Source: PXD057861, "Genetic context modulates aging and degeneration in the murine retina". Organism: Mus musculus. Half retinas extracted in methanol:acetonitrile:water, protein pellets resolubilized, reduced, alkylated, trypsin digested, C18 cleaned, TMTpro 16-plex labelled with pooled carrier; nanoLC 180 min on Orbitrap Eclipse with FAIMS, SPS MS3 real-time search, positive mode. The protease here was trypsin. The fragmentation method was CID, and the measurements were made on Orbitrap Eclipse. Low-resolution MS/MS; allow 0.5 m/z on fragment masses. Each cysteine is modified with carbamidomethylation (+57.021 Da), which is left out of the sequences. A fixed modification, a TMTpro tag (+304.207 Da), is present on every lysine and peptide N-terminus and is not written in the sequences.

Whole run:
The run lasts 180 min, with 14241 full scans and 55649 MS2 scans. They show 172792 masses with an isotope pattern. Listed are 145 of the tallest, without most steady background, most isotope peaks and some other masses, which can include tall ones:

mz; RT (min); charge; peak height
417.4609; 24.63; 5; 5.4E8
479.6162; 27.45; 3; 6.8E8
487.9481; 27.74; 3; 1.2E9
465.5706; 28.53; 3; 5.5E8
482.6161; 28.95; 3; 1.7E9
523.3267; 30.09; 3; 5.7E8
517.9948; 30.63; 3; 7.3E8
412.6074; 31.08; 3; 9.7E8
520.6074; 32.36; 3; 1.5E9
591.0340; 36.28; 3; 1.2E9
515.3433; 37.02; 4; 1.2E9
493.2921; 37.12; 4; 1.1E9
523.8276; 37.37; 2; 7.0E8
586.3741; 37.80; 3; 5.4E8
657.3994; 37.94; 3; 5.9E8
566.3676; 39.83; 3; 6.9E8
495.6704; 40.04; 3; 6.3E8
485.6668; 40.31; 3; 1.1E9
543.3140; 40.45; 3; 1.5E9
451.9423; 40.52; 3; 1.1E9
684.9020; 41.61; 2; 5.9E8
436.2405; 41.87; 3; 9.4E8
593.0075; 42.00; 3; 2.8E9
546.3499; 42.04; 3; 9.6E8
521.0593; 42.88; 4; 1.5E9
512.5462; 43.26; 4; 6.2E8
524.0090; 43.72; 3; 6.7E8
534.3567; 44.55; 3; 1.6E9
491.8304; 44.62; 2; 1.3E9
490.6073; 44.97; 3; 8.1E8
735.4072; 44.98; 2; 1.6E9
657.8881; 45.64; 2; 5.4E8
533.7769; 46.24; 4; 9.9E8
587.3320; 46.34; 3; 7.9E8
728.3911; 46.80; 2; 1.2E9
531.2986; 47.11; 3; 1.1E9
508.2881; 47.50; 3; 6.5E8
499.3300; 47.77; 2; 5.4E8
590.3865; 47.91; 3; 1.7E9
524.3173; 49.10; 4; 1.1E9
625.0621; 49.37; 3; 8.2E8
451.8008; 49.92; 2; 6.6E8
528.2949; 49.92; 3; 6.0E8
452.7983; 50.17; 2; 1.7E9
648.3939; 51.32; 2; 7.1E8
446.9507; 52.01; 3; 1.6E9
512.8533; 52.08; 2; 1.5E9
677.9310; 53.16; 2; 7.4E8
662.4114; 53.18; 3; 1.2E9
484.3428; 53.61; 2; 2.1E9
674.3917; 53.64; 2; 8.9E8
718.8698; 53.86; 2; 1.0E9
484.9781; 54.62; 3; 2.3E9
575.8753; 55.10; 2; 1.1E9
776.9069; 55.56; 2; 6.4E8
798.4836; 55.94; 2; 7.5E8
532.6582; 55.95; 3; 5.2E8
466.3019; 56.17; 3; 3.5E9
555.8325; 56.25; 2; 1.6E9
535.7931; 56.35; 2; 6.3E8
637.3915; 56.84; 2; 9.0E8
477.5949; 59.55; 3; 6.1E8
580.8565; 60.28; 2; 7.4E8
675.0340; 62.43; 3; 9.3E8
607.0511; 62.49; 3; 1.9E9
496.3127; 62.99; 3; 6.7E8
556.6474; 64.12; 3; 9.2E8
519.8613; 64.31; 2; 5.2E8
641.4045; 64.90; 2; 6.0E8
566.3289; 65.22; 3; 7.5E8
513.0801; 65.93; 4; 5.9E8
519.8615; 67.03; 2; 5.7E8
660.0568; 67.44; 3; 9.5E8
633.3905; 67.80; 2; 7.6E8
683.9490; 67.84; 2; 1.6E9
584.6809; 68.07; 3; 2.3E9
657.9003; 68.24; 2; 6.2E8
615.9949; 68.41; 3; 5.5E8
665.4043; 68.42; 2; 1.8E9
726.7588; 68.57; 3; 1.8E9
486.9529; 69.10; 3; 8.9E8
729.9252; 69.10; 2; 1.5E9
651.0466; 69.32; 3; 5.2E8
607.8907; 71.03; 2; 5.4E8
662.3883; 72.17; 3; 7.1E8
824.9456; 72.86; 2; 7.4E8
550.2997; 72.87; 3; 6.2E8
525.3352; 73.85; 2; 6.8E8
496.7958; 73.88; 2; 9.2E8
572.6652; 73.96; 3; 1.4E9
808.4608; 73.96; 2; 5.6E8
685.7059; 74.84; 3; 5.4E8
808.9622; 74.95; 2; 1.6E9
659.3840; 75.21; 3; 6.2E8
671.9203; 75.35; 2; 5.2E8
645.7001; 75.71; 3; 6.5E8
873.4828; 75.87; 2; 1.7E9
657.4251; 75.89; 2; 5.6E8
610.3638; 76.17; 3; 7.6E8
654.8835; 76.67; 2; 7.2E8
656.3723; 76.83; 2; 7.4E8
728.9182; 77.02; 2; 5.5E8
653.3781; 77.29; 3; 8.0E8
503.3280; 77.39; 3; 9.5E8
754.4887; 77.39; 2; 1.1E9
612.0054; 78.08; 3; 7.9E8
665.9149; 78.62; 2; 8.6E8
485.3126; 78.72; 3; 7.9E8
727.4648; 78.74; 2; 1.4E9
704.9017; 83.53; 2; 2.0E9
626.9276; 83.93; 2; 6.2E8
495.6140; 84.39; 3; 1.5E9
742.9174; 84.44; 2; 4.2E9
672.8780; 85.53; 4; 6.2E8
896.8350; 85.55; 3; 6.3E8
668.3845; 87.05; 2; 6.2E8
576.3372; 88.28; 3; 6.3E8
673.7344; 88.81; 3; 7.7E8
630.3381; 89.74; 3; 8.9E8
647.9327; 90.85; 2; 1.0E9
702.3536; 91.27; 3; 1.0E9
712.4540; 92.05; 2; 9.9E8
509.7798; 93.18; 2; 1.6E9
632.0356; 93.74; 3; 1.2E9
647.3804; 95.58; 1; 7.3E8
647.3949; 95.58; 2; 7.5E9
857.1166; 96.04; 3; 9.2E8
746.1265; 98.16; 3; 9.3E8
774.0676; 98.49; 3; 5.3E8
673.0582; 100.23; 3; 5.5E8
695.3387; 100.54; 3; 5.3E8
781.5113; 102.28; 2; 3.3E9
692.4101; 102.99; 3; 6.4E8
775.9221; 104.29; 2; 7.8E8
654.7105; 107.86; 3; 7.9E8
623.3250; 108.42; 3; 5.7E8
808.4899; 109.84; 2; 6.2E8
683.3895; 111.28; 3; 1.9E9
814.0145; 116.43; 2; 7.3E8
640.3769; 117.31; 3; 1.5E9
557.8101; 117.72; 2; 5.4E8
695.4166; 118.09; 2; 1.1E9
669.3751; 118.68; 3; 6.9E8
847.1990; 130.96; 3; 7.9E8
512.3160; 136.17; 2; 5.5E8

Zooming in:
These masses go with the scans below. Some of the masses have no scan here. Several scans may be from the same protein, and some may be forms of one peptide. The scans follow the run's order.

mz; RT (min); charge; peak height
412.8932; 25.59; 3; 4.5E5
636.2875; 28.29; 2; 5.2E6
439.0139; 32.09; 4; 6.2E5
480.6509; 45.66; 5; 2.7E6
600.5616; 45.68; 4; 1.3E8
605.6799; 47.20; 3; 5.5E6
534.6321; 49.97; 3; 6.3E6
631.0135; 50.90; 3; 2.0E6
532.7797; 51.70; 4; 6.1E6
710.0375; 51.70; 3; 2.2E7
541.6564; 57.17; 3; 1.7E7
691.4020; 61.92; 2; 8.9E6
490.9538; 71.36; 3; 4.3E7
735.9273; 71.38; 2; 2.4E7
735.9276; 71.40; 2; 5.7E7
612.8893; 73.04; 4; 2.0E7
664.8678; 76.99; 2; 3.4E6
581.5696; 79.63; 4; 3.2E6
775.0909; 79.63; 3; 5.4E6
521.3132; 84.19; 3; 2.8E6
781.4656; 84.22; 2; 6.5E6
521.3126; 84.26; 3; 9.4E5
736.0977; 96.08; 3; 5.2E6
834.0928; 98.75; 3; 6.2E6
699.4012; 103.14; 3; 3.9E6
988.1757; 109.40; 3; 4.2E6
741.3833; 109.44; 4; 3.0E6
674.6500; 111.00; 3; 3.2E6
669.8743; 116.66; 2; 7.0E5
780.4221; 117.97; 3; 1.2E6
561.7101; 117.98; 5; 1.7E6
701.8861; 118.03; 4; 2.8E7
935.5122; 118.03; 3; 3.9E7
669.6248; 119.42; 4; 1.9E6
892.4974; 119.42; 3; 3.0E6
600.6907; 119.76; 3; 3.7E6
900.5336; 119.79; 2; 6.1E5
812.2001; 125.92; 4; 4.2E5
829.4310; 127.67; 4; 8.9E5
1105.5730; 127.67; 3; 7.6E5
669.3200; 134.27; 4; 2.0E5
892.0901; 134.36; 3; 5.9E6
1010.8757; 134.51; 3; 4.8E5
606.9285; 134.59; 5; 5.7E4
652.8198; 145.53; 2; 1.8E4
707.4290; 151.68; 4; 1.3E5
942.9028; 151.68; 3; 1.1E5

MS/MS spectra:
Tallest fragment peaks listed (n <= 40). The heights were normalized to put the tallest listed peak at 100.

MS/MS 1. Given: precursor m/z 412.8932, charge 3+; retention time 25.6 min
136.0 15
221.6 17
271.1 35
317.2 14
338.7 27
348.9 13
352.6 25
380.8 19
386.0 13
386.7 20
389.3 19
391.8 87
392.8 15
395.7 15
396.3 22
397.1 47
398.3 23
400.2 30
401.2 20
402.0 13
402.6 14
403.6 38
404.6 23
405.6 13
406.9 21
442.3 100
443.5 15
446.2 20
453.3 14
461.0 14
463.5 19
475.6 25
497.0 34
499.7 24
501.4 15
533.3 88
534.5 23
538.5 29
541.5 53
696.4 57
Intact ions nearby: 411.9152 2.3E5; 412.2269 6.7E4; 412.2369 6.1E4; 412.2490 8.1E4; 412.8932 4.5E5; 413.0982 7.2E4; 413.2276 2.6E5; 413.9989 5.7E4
Assigned peaks: 317.2 y3, 446.2 y4, 533.3 y5, 696.4 y6, 348.9 y6++, 442.3 b1, 541.5 b2, 271.1 b2++, 396.3 b4++, 461.0 b5++, 406.9 prec-H2O+++, 136.0 immonium Y, 443.5 b1 13C
What it could be:
  HVYSEAAR 98%
From: N-acetylgalactosamine kinase (Galk2, Q68FH4)

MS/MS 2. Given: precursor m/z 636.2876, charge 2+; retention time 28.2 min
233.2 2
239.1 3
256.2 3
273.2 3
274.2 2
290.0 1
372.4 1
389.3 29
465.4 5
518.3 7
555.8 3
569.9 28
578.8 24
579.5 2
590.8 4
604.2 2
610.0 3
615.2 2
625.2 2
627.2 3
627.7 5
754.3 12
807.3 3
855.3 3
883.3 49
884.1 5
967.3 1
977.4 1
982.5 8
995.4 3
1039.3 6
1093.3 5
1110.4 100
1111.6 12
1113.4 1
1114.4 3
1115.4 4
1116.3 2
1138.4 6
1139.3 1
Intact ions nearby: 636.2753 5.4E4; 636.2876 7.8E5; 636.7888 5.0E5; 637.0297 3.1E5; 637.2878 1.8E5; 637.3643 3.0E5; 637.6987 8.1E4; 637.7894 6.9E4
Assigned peaks: 389.3 y3, 518.3 y4, 807.3 y6, 465.4 b1, 625.2 b2, 754.3 b3, 883.3 b4, 982.5 b5, 1138.4 b6, 569.9 b6++, 273.2 y2-NH3, 855.3 a4, 1139.3 b6 13C
What it could be:
  CCEEVRD 99%
From: Guanine nucleotide-binding protein G(T) subunit gamma-T1 (Gngt1, Q61012)

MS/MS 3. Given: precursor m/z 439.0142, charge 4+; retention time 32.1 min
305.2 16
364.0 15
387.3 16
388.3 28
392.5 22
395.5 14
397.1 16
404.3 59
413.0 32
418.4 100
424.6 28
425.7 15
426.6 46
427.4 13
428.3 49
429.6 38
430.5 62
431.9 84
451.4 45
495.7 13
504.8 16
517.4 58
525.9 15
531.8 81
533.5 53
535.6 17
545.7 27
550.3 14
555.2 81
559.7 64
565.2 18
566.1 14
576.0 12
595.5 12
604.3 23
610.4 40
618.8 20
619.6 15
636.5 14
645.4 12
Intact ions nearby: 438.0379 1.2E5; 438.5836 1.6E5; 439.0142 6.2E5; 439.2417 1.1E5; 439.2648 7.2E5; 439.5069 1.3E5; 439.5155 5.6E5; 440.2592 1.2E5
Assigned peaks: 451.4 y1, 565.2 y2, 636.5 y3, 555.2 y7++, 618.8 y8++, 404.3 b1, 517.4 b2, 645.4 b3, 559.7 b7++
What it could be:
  VIQTHPHANK 99%
From: Actin-histidine N-methyltransferase (Setd3, Q91WC0)

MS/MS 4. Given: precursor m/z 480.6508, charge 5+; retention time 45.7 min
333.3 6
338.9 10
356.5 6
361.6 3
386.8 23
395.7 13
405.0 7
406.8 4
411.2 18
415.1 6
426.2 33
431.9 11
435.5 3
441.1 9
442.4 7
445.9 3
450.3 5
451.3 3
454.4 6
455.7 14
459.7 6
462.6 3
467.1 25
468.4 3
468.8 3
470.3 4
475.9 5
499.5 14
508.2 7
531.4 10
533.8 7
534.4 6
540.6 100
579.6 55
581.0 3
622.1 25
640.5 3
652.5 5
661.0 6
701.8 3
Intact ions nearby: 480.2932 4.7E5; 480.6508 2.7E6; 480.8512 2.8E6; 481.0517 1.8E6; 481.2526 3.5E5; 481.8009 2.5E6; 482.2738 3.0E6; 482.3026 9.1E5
Assigned peaks: 411.2 y4++, 540.6 y6++, 622.1 y7++, 499.5 b6++, 579.6 b7++
What it could be:
  HELQANCYEEVKDR 98%
From: Cofilin-1 (Cfl1, P18760)

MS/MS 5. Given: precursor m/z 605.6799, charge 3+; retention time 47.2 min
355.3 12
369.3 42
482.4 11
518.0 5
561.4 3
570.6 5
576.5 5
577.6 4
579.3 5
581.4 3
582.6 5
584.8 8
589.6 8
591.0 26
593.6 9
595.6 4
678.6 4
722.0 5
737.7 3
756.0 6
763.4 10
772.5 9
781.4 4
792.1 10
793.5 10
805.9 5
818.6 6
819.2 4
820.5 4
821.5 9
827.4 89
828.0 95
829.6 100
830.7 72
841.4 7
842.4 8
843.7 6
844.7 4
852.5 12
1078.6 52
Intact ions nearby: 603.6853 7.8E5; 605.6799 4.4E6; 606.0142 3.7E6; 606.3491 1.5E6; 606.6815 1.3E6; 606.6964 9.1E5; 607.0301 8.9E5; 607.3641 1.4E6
Assigned peaks: 781.4 y7, 852.5 y8, 1078.6 y10, 737.7 b1, 369.3 b1++, 518.0 b4++, 561.4 b5++, 678.6 b7++, 722.0 b8++, 772.5 b9++, 355.3 y3-H2O, 482.4 b3++ or y9-H2O++, 763.4 b9-H2O++ or y7-H2O
What it could be:
  KPEASSFSTPR 99%
From: Ribosomal L1 domain-containing protein 1 (Rsl1d1, Q8BVY0)

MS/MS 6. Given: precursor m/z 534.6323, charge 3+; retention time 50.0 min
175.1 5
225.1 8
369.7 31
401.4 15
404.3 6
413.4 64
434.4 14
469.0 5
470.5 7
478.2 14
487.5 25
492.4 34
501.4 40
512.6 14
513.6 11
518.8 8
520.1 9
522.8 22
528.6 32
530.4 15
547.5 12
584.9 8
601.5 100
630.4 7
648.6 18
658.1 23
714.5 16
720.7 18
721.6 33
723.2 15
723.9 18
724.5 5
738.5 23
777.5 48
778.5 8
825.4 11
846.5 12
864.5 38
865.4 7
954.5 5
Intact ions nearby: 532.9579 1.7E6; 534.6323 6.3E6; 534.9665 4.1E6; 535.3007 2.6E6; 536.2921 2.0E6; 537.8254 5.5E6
Assigned peaks: 401.4 y3, 530.4 y4, 738.5 y6, 369.7 y6++, 825.4 y7, 413.4 y7++, 954.5 y8, 478.2 y8++, 584.9 y10++, 434.4 b1, 547.5 b2, 648.6 b3, 777.5 b4, 864.5 b5, 501.4 b6++, 658.1 b9++, 714.5 b10++, 404.3 y7-H2O++, 469.0 y8-H2O++, 846.5 b5-H2O, 492.4 b6-H2O++, 601.5 y5 or b8++, 778.5 b4 13C, 865.4 b5 13C
What it could be:
  ELTESHAEIIR 99%
From: ABC-type organic anion transporter ABCA8B (Abca8b, Q8K440)

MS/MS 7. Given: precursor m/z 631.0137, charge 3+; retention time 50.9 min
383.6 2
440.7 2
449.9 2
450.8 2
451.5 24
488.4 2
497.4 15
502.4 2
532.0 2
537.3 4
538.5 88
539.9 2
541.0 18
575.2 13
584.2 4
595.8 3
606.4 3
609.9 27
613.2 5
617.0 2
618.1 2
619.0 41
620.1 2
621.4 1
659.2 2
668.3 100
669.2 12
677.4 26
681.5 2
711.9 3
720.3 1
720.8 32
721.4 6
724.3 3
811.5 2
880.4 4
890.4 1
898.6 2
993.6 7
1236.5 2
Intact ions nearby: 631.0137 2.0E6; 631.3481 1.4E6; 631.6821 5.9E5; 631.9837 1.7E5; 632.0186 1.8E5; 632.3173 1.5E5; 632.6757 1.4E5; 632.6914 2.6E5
Assigned peaks: 451.5 y1, 538.5 y2, 811.5 y5, 898.6 y6, 449.9 y6++, 880.4 b6, 993.6 b7, 541.0 b8++, 720.8 b12++, 575.2 b9-H2O++, 619.0 b10-H2O++, 668.3 b11-H2O++, 711.9 b12-H2O++, 497.4 b7++ or y7-H2O++, 677.4 b4-H2O or b11++
What it could be:
  SSSEANISSSVSK 99%
From: CDKN2A-interacting protein (Cdkn2aip, Q8BI72)

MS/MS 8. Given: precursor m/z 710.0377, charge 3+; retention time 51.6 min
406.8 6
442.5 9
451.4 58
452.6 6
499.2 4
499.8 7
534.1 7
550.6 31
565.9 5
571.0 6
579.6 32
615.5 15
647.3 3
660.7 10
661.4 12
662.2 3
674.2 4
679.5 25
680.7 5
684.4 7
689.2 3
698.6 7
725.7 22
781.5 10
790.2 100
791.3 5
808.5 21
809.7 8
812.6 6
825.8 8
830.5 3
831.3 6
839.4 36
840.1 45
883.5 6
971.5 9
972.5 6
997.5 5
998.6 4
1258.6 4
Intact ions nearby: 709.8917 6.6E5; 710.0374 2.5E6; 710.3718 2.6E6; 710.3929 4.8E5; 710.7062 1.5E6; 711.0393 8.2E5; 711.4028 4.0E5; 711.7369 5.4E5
Assigned peaks: 451.4 y1, 550.6 y2, 679.5 y3, 808.5 y4, 971.5 y5, 684.4 b3, 812.6 b4, 406.8 b4++, 883.5 b5, 997.5 b6, 499.2 b6++, 579.6 b7++, 660.7 b8++, 725.7 b9++, 790.2 b10++, 839.4 b11++, 830.5 b11-H2O++, 442.5 b5++ or b1, 452.6 y1 13C, 680.7 y3 13C, 809.7 y4 13C, 972.5 y5 13C
What it could be:
  HELQANCYEEVK 99%
From: Cofilin-1 (Cfl1, P18760)

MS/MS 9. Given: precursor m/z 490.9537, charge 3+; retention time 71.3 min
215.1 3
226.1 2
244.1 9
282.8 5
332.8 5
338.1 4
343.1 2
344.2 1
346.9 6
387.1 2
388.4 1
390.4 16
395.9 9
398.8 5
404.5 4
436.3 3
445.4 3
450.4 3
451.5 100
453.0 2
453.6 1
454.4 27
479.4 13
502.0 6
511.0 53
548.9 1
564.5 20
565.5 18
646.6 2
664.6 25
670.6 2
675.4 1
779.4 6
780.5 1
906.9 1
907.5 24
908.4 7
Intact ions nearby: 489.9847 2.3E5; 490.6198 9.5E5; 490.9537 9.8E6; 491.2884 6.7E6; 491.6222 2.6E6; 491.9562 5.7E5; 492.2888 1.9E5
Assigned peaks: 451.5 y1, 564.5 y2, 282.8 y2++, 346.9 y3++, 404.5 y4++, 436.3 b1, 664.6 b3, 779.4 b4, 390.4 b4++, 907.5 b5, 511.0 b6++, 502.0 b6-H2O++, 780.5 b4 13C, 908.4 b5 13C
What it could be:
  MEVDQLK 99%
From: Guanine nucleotide-binding protein G(T) subunit gamma-T1 (Gngt1, Q61012)

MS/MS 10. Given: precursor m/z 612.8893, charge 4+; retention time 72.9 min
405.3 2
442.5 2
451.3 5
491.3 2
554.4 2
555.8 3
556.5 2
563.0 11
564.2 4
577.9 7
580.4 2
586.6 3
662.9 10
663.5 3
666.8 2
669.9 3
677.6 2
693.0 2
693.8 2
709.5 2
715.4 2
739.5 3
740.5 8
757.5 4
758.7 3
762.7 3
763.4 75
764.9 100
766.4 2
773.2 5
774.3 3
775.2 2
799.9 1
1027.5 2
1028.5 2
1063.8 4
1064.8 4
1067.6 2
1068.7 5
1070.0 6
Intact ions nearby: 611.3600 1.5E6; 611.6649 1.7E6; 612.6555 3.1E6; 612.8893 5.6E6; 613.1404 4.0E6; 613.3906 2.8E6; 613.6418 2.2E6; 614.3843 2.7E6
Assigned peaks: 451.3 y1, 563.0 y4++, 669.9 y6++, 555.8 b4++, 662.9 b6++
What it could be:
  LKMEVDQLKK 90%
From: Guanine nucleotide-binding protein G(T) subunit gamma-T1 (Gngt1, Q61012)

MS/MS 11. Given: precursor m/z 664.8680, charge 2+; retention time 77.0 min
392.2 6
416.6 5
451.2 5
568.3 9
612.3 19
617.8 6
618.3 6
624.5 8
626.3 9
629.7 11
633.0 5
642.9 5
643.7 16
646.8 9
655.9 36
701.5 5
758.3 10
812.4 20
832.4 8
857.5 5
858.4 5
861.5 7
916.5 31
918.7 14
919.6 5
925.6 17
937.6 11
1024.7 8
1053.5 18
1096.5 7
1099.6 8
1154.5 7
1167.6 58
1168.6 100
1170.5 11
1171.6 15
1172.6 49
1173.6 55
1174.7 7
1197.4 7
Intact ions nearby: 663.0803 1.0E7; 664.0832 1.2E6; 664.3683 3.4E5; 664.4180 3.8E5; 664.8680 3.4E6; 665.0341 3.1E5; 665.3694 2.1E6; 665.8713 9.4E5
Assigned peaks: 937.6 y7, 392.2 b1, 626.3 b3, 812.4 b4, 925.6 b5, 1053.5 b6, 1154.5 b7, 832.4 y6-H2O, 451.2 a2, 655.9 prec-H2O++
What it could be:
  SSFWLQTR 99%
From: ABC-type organic anion transporter ABCA8B (Abca8b, Q8K440)

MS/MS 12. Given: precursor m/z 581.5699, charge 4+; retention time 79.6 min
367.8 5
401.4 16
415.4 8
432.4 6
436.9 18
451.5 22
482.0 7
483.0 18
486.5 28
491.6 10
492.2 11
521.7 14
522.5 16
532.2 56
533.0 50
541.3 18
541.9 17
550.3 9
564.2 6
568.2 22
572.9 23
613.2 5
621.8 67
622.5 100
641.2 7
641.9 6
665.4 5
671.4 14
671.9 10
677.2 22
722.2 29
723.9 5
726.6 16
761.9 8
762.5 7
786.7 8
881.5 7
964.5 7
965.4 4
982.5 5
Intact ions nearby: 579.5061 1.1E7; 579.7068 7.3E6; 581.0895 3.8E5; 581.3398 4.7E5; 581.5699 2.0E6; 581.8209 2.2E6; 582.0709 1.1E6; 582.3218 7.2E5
Assigned peaks: 451.5 y1, 401.4 y4++, 436.9 y5++, 486.5 y6++, 621.8 y9++, 671.4 y10++, 722.2 y11++, 786.7 y12++, 665.4 b3, 881.5 b5, 982.5 b6, 641.2 b9++, 677.2 b10++, 726.6 b11++, 761.9 b12++, 964.5 b6-H2O, 550.3 y2 or a2, 965.4 b6-H2O 13C
What it could be:
  ICSSETVAEAVANHVK 99%
From: Interphotoreceptor matrix proteoglycan 2 (Impg2, Q80XH2)

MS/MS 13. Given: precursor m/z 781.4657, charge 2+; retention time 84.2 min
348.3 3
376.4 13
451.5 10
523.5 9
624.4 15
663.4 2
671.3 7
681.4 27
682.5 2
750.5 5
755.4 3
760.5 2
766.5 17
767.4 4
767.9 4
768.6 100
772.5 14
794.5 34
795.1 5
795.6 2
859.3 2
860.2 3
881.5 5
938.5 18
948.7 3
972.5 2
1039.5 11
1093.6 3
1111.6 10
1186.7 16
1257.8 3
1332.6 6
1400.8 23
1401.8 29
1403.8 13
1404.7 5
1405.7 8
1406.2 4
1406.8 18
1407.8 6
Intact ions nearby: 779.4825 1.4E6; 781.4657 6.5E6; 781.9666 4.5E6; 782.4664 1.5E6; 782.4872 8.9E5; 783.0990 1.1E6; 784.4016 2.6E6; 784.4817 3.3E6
Assigned peaks: 451.5 y1, 671.3 y3, 768.6 y4, 881.5 y5, 938.5 y6, 1039.5 y7, 1186.7 y8, 376.4 b1, 523.5 b2, 624.4 b3, 681.4 b4, 794.5 b5, 948.7 b7, 1111.6 b8, 750.5 y4-H2O, 663.4 b4-H2O, 1093.6 b8-H2O, 348.3 a1, 766.5 a5, 772.5 prec-H2O++, 682.5 b4 13C
What it could be:
  AFTGLPGYK 99%
From: Interphotoreceptor matrix proteoglycan 2 (Impg2, Q80XH2)

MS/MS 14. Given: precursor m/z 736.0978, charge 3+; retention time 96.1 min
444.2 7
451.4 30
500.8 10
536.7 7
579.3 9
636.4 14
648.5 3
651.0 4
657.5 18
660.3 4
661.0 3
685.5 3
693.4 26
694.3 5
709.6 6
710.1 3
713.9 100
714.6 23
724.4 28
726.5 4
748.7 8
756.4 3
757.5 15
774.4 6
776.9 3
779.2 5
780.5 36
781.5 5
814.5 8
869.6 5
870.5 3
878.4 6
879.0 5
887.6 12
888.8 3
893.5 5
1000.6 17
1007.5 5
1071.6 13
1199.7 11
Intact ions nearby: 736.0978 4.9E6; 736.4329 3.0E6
Assigned peaks: 451.4 y1, 579.3 y2, 636.4 y3, 693.4 y4, 780.5 y5, 893.5 y6, 1007.5 y7, 774.4 b4, 887.6 b5, 1000.6 b6, 500.8 b6++, 1071.6 b7, 1199.7 b8, 657.5 b9++, 713.9 b10++, 814.5 b13++, 756.4 b4-H2O, 648.5 b9-H2O++, 776.9 b12-H2O++, 757.5 b11++ or b4-NH3, 694.3 y4 13C, 781.5 y5 13C
What it could be:
  NIQNILAQNLSGGQK 99%
From: ABC-type organic anion transporter ABCA8B (Abca8b, Q8K440)

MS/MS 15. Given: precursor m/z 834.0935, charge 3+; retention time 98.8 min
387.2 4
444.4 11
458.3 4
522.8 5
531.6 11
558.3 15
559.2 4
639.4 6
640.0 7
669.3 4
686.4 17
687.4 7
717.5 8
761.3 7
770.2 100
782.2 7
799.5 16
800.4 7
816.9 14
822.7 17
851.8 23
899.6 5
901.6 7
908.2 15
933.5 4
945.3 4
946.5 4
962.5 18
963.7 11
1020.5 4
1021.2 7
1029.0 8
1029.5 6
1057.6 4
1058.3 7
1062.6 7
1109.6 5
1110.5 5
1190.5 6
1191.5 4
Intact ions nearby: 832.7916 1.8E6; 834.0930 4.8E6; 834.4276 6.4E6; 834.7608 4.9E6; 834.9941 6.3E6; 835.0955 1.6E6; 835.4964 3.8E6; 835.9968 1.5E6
Assigned peaks: 387.2 y3, 444.4 y4, 558.3 y5, 686.4 y6, 799.5 y7, 962.5 y8, 1109.6 y9, 717.5 b4, 1062.6 b7, 639.4 b9++, 770.2 b11++, 851.8 b12++, 908.2 b13++, 1029.0 b15++, 1057.6 b16++, 669.3 y6-NH3, 559.2 y5 13C, 800.4 y7 13C, 963.7 y8 13C
What it could be:
  LISVDTEQSNFYLQNGPDR 99%
From: Ceruloplasmin (Cp, Q61147)

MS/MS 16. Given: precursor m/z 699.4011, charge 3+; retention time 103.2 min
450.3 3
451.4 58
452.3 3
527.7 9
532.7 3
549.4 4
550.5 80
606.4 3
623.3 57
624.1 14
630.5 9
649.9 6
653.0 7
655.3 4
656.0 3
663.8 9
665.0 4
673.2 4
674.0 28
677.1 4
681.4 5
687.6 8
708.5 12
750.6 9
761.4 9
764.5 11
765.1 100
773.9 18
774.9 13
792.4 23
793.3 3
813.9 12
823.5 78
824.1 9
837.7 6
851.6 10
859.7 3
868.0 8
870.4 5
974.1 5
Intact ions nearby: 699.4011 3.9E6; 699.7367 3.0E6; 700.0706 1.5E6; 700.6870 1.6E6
Assigned peaks: 451.4 y1, 550.5 y2, 663.8 y3, 750.6 y4, 851.6 y5, 653.0 y9++, 792.4 b4, 623.3 b8++, 674.0 b9++, 823.5 b12++, 665.0 b9-H2O++, 708.5 b10-H2O++, 765.1 b11-H2O++, 764.5 a4, 452.3 y1 13C, 793.3 b4 13C
What it could be:
  EVCVPENITSLVK 99%
From: ABC-type organic anion transporter ABCA8B (Abca8b, Q8K440)

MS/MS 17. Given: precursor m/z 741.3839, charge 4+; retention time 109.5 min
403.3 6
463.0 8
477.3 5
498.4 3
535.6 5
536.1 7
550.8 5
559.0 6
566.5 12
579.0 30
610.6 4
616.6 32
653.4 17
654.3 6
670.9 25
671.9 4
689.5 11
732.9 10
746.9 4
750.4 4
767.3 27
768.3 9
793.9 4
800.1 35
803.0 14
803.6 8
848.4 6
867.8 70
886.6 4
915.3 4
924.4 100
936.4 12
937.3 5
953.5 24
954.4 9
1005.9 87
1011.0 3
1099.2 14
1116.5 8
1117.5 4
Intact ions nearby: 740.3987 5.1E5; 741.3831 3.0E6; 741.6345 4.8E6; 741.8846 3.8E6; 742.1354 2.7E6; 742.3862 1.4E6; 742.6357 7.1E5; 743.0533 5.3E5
Assigned peaks: 403.3 y3, 653.4 y5, 767.3 y6, 953.5 y7, 477.3 y7++, 1116.5 y8, 559.0 y8++, 463.0 b6++, 689.5 b10++, 803.0 b12++, 924.4 b14++, 1005.9 b15++, 936.4 y7-NH3, 1011.0 y16-H2O++, 867.8 b13++ or y21+++, 654.3 y5 13C, 768.3 y6 13C, 937.3 y7-NH3 13C, 954.4 y7 13C, 1117.5 y8 13C
What it could be:
  GIIQHAPNLENIELYWNSYNNR 90%
From: Protein NDRG2 (Ndrg2, Q9QYG0)

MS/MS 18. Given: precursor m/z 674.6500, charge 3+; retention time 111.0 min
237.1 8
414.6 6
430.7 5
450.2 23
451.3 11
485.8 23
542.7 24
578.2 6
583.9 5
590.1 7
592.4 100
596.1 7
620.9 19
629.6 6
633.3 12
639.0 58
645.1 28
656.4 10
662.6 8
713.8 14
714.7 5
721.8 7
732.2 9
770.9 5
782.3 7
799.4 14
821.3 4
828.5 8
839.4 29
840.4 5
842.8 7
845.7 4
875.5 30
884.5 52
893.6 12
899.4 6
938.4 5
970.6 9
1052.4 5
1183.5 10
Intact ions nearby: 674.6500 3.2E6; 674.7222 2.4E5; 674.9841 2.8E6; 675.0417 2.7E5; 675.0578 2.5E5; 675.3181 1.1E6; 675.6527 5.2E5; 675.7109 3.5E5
Assigned peaks: 237.1 y2, 596.1 y6, 782.3 y7, 839.4 y8, 938.4 y9, 1052.4 y10, 828.5 b4, 899.4 b5, 450.2 b5++, 970.6 b6, 485.8 b6++, 542.7 b7++, 1183.5 b8, 592.4 b8++, 620.9 b9++, 713.8 b10++, 770.9 b11++, 799.4 b12++, 842.8 b13++, 893.6 b14++, 578.2 y6-H2O, 821.3 y8-H2O, 884.5 b14-H2O++, 840.4 y8 13C
What it could be:
  YDMNAANVGWNGSTFA 90%
From: Macrophage migration inhibitory factor (Mif, P34884)

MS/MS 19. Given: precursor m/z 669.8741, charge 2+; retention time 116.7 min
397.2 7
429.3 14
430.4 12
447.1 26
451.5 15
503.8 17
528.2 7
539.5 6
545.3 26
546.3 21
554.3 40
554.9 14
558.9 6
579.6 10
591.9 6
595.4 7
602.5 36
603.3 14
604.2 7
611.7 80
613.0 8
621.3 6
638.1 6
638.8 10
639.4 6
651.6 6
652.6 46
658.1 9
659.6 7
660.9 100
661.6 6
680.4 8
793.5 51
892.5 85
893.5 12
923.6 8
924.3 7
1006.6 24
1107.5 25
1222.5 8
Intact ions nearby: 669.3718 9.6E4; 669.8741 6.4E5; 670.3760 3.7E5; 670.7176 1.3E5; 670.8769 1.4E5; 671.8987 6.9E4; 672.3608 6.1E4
Assigned peaks: 447.1 y4, 546.3 y5, 680.4 b3, 793.5 b4, 892.5 b5, 1006.6 b6, 1107.5 b7, 429.3 y4-H2O, 528.2 y5-H2O, 660.9 prec-H2O++, 893.5 b5 13C
What it could be:
  PMFIVNTNV 99%
From: Macrophage migration inhibitory factor (Mif, P34884)

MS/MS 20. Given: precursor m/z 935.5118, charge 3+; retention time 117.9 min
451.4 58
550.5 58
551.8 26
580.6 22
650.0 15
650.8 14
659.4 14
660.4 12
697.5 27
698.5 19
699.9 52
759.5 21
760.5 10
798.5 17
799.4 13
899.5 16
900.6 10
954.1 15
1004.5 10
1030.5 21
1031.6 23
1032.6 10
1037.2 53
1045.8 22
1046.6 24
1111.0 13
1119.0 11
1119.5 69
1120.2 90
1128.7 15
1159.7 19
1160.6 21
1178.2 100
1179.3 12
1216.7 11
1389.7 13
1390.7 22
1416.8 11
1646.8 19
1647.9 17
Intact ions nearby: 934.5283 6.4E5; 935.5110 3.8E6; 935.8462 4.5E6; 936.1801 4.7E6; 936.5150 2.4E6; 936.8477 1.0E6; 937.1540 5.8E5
Assigned peaks: 451.4 y1, 550.5 y2, 697.5 y3, 798.5 y4, 899.5 y5, 1159.7 y7, 580.6 y7++, 1389.7 y9, 759.5 b4, 1030.5 b7, 1004.5 b16++, 650.0 b10-H2O++, 1045.8 b17-H2O++, 1119.0 b18-H2O++, 760.5 b4 13C, 900.6 y5 13C
What it could be:
  EILVGDVGQTVDDPYTTFVK 99%
From: Cofilin-1 (Cfl1, P18760)

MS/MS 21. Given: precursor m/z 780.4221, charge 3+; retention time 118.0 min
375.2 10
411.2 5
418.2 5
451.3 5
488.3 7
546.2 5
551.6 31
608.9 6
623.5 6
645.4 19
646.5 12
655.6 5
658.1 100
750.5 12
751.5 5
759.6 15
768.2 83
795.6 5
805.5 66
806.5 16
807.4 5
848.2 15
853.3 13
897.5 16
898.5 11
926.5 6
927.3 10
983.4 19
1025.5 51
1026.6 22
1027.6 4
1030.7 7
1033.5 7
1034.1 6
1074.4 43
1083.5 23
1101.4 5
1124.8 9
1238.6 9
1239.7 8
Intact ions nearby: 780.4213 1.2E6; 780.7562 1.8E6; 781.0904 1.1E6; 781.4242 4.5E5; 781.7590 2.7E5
Assigned peaks: 375.2 y3, 488.3 y4, 750.5 y6, 897.5 y7, 1025.5 y8, 1124.8 y9, 1238.6 y10, 655.6 y11++, 768.2 y13++, 848.2 y14++, 418.2 b1, 645.4 b4, 805.5 b5, 1030.7 b7, 551.6 b8++, 658.1 b10++, 795.6 b12++, 853.3 b13++, 983.4 b15++, 1033.5 b16++, 1083.5 b17++, 1074.4 b17-H2O++, 751.5 y6 13C, 806.5 b5 13C, 898.5 y7 13C, 1026.6 y8 13C, 1239.7 y10 13C
What it could be:
  IAGVCPQANVQFDFLTVR 99%
From: ABC-type organic anion transporter ABCA8B (Abca8b, Q8K440)

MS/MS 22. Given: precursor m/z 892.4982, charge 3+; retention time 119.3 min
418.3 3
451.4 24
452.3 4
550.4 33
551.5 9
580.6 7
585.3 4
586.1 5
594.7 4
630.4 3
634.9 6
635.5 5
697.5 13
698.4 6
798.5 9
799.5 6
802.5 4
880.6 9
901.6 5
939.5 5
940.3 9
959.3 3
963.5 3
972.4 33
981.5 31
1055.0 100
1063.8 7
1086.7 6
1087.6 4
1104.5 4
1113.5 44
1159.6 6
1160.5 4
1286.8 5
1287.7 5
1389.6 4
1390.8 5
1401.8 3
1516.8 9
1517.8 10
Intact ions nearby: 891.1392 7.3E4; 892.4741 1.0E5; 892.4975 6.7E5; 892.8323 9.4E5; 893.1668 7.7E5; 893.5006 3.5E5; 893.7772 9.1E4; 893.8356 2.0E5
Against scan 20, the neutral mass is about 129.04 Da lighter. Recurring here: that scan's y1, y2, y3, y4, y7, y7++ and y9. Shifted by that mass: that scan's b4 to 630.4 (b3 here), b7 to 901.6 (b6 here).
Assigned peaks: 451.4 y1, 550.4 y2, 697.5 y3, 798.5 y4, 1159.6 y7, 580.6 y7++, 1389.6 y9, 418.3 b1, 630.4 b3, 802.5 b5, 901.6 b6, 1086.7 b8, 1286.8 b10, 1401.8 b11, 1516.8 b12, 939.5 b15++, 1063.8 b17++, 1113.5 b18++, 585.3 b9-H2O++, 634.9 b10-H2O++, 981.5 b16-H2O++, 1055.0 b17-H2O++, 452.3 y1 13C, 551.5 y2 13C, 698.4 y3 13C, 799.5 y4 13C, 1087.6 b8 13C, 1160.5 y7 13C, 1287.7 b10 13C, 1517.8 b12 13C
What it could be:
  ILVGDVGQTVDDPYTTFVK 99%
From: Cofilin-1 (Cfl1, P18760)

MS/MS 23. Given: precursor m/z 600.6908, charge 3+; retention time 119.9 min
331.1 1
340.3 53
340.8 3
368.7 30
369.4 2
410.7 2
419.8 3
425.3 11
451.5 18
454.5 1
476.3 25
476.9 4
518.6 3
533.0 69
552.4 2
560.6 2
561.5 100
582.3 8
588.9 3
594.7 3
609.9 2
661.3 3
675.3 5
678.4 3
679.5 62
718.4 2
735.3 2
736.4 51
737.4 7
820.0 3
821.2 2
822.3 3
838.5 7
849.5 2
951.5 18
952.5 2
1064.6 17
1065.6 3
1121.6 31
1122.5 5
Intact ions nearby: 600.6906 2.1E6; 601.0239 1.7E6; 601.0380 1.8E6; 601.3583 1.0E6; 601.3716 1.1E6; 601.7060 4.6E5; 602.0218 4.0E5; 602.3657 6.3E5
Assigned peaks: 451.5 y1, 582.3 y2, 679.5 y3, 340.3 y3++, 736.4 y4, 368.7 y4++, 849.5 y5, 425.3 y5++, 838.5 b5, 419.8 b5++, 951.5 b6, 476.3 b6++, 1064.6 b7, 533.0 b7++, 1121.6 b8, 561.5 b8++, 609.9 b9++, 675.3 b10++, 661.3 y3-H2O, 718.4 y4-H2O, 594.7 prec-H2O+++, 737.4 y4 13C, 952.5 b6 13C, 1065.6 b7 13C, 1122.5 b8 13C
What it could be:
  DIFTGLIGPMK 98%
From: Ceruloplasmin (Cp, Q61147)

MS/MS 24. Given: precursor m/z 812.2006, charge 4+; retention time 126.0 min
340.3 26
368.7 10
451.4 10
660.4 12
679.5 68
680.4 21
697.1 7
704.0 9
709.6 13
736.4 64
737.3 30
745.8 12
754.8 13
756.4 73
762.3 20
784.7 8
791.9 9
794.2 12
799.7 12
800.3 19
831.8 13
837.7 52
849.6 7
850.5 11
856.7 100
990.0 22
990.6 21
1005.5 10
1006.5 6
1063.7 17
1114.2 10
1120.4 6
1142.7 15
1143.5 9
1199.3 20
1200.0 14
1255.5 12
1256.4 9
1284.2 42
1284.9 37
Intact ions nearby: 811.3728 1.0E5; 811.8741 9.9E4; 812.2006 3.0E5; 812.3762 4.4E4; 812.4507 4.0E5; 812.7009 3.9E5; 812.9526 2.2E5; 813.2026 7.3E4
Against scan 23, this peptide measures about 1445.72 Da heavier. Shared peaks include scan 23's y1, y3, y3++, y4, y4++ and y5. Moved by the same mass, divided by the ion's charge: scan 23's b5++ to 1142.7 (b15++ here), b7++ to 1255.5 (b17++ here), b8++ to 1284.2 (b18++ here).
Assigned peaks: 451.4 y1, 679.5 y3, 340.3 y3++, 736.4 y4, 368.7 y4++, 849.6 y5, 709.6 y14+++, 762.3 b3, 1005.5 b6, 1120.4 b7, 990.0 b12++, 1114.2 b14++, 1142.7 b15++, 1255.5 b17++, 1284.2 b18++, 1063.7 y14++ or b13++, 1199.3 b16++ or y17++, 680.4 y3 13C, 737.3 y4 13C, 1006.5 b6 13C
What it could be:
  MYYSGVDPTKDIFTGLIGPMK 99%
From: Ceruloplasmin (Cp, Q61147)

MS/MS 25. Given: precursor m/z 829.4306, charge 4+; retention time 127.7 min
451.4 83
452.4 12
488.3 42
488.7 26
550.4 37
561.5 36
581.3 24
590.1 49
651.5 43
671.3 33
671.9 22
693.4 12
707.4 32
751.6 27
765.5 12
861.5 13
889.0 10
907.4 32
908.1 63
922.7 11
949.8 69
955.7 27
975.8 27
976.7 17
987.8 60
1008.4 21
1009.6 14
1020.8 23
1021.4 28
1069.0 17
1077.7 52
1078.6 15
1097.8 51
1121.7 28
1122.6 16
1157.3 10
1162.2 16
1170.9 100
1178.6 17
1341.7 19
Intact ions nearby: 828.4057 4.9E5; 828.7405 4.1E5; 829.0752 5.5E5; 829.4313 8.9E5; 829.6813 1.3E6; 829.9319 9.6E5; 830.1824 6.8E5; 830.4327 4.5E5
Assigned peaks: 451.4 y1, 550.4 y2, 651.5 y3, 975.8 y6, 488.3 y6++, 907.4 y13++, 987.8 y14++, 1097.8 y16++, 707.4 b4, 861.5 b6, 1008.4 b7, 1121.7 b8, 561.5 b8++, 1178.6 b9, 1341.7 b10, 751.6 b11++, 1021.4 b16++, 1077.7 b17++, 1170.9 b18++, 452.4 y1 13C, 976.7 y6 13C, 1009.6 b7 13C, 1122.6 b8 13C
What it could be:
  EGDTPGFLGYCPQENALWPNLTVK 99%
From: ABC-type organic anion transporter ABCA8B (Abca8b, Q8K440)

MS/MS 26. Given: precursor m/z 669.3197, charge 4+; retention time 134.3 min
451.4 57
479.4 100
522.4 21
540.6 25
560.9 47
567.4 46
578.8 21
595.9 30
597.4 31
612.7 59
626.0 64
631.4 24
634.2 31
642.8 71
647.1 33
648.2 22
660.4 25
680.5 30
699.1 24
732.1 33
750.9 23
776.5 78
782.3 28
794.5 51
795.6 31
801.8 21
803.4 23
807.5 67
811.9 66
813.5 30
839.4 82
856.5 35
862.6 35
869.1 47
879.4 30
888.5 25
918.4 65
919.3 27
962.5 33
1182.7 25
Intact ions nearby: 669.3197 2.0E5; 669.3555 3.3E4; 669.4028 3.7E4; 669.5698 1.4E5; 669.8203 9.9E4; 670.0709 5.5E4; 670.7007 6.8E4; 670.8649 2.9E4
Against scan 18, this peptide measures about 652.32 Da heavier. The peaks in common include that scan's y7 and y8. Moved by the same mass, divided by the ion's charge: that scan's b5++ to 776.5 (b10++ here), b6++ to 811.9 (b11++ here), b7++ to 869.1 (b12++ here), b8++ to 918.4 (b13++ here).
Assigned peaks: 782.3 y7, 839.4 y8, 567.4 b2, 680.5 b3, 794.5 b4, 776.5 b10++, 811.9 b11++, 869.1 b12++, 918.4 b13++, 795.6 b4 13C
What it could be:
  VYINYYDMNAANVGWNGSTFA 90%
From: Macrophage migration inhibitory factor (Mif, P34884)

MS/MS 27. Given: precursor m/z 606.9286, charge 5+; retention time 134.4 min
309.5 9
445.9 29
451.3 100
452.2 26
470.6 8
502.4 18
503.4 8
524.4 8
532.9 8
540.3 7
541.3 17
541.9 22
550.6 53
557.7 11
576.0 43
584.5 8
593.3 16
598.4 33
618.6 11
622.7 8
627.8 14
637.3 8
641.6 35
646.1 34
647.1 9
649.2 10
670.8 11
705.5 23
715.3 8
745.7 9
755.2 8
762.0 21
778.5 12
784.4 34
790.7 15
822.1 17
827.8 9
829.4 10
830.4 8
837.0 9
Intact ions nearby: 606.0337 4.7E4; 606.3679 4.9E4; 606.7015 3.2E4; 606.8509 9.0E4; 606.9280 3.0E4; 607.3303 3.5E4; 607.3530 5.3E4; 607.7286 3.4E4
Assigned peaks: 451.3 y1, 550.6 y2, 778.5 y4, 576.0 y8++, 762.0 y12++, 618.6 b3, 705.5 b4, 755.2 b11++, 452.2 y1 13C
What it could be:
  AEISNAIDQYVTGTIGEGEDLVK 90%
From: Bifunctional purine biosynthesis protein ATIC (Atic, Q9CWJ9)

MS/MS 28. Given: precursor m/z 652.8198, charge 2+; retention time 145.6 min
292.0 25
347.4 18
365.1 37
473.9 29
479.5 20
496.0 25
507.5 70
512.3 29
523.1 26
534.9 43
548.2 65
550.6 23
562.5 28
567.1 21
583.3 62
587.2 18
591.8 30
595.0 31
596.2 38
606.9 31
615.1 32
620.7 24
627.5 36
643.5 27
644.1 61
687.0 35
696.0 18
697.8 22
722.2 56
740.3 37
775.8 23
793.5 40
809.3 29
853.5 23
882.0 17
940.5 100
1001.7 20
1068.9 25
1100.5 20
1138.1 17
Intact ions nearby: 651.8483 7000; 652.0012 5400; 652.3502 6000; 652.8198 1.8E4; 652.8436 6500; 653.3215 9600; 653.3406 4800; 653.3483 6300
Assigned peaks: no ion series assigned
What it could be: no reliable match

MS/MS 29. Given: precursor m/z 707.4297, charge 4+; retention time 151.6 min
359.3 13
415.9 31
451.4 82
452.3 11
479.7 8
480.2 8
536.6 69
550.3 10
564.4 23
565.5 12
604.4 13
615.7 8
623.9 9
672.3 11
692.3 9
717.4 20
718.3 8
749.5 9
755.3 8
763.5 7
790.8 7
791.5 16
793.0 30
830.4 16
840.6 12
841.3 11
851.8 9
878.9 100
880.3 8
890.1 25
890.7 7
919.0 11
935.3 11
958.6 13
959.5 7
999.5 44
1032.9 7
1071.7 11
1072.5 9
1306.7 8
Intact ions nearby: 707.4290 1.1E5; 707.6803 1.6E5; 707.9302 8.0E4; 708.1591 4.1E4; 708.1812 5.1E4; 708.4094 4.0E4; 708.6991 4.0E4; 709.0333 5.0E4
Assigned peaks: 451.4 y1, 564.4 y2, 692.3 y3, 763.5 y4, 623.9 y9++, 878.9 y14++, 935.3 y15++, 999.5 y16++, 604.4 b3, 717.4 b4, 359.3 b4++, 830.4 b5, 415.9 b5++, 958.6 b6, 1071.7 b7, 536.6 b7++, 790.8 b12++, 840.6 b13++, 890.1 b14++, 919.0 b15++, 1032.9 b17++, 452.3 y1 13C, 718.3 b4 13C, 959.5 b6 13C, 1072.5 b7 13C
What it could be:
  NGQLIQLPVAEIVVGDIAQIK 99%
From: Plasma membrane calcium-transporting ATPase 4 (Atp2b4, Q6Q477)

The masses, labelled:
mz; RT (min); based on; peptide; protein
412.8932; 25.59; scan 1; HVYSEAAR; Galk2
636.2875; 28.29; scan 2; CCEEVRD; Gngt1
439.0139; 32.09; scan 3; VIQTHPHANK; Setd3
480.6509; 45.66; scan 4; HELQANCYEEVKDR; Cfl1
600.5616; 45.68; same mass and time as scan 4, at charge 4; HELQANCYEEVKDR; Cfl1
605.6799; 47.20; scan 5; KPEASSFSTPR; Rsl1d1
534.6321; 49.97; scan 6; ELTESHAEIIR; Abca8b
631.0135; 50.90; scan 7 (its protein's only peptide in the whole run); SSSEANISSSVSK; Cdkn2aip (rests on one peptide)
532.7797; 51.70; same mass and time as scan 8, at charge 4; HELQANCYEEVK; Cfl1
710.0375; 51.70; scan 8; HELQANCYEEVK; Cfl1
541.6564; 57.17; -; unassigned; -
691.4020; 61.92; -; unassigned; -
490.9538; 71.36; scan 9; MEVDQLK; Gngt1
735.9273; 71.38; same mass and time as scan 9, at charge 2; MEVDQLK; Gngt1
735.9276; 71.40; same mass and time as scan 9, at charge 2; MEVDQLK; Gngt1
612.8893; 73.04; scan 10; LKMEVDQLKK; Gngt1
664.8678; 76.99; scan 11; SSFWLQTR; Abca8b
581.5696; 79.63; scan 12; ICSSETVAEAVANHVK; Impg2
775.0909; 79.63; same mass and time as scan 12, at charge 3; ICSSETVAEAVANHVK; Impg2
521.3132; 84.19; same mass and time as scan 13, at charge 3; AFTGLPGYK; Impg2
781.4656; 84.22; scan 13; AFTGLPGYK; Impg2
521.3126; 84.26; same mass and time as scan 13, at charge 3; AFTGLPGYK; Impg2
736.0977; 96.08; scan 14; NIQNILAQNLSGGQK; Abca8b
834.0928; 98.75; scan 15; LISVDTEQSNFYLQNGPDR; Cp
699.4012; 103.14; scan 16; EVCVPENITSLVK; Abca8b
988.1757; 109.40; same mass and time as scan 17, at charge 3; GIIQHAPNLENIELYWNSYNNR; Ndrg2
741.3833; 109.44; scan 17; GIIQHAPNLENIELYWNSYNNR; Ndrg2
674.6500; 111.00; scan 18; YDMNAANVGWNGSTFA; Mif
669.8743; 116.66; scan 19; PMFIVNTNV; Mif
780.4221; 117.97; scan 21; IAGVCPQANVQFDFLTVR; Abca8b
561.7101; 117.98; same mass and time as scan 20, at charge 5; EILVGDVGQTVDDPYTTFVK; Cfl1
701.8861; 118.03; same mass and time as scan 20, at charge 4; EILVGDVGQTVDDPYTTFVK; Cfl1
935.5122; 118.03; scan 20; EILVGDVGQTVDDPYTTFVK; Cfl1
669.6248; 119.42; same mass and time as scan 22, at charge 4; ILVGDVGQTVDDPYTTFVK; Cfl1
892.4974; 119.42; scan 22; ILVGDVGQTVDDPYTTFVK; Cfl1
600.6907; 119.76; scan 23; DIFTGLIGPMK; Cp
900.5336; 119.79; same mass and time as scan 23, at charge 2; DIFTGLIGPMK; Cp
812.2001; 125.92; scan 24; MYYSGVDPTKDIFTGLIGPMK; Cp
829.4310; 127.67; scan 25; EGDTPGFLGYCPQENALWPNLTVK; Abca8b
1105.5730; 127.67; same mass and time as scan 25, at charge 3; EGDTPGFLGYCPQENALWPNLTVK; Abca8b
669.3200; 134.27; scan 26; VYINYYDMNAANVGWNGSTFA; Mif
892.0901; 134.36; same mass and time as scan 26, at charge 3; VYINYYDMNAANVGWNGSTFA; Mif
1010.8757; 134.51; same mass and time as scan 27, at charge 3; AEISNAIDQYVTGTIGEGEDLVK; Atic
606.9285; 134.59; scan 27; AEISNAIDQYVTGTIGEGEDLVK; Atic
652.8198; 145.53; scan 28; unassigned; -
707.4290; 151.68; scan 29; NGQLIQLPVAEIVVGDIAQIK; Atp2b4
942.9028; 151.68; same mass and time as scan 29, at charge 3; NGQLIQLPVAEIVVGDIAQIK; Atp2b4

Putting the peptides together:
- Scans 2, 9 and 10: 3 peptides of Guanine nucleotide-binding protein G(T) subunit gamma-T1 (Gngt1, Q61012). These scans cover residues 15-24 and 36-42 of its 74 residues.
- Scans 4, 8, 20 and 22: 4 peptides of Cofilin-1 (Cfl1, P18760). These scans cover residues 54-73 and 133-146 of its 166 residues.
- Scans 6, 11, 14, 16, 21 and 25: 6 peptides of ABC-type organic anion transporter ABCA8B (Abca8b, Q8K440). These scans cover residues 115-125, 438-445, 558-575, 607-621, 717-729 and 1352-1375 of its 1620 residues.
- Scans 12 and 13: 2 peptides of Interphotoreceptor matrix proteoglycan 2 (Impg2, Q80XH2). These scans cover residues 84-99 and 276-284 of its 1243 residues.
- Scans 15, 23 and 24: 3 peptides of Ceruloplasmin (Cp, Q61147). These scans cover residues 44-62 and 533-553 of its 1061 residues.
- Scans 18, 19 and 26: 3 peptides of Macrophage migration inhibitory factor (Mif, P34884). These scans cover residues 2-10 and 95-115 of its 115 residues.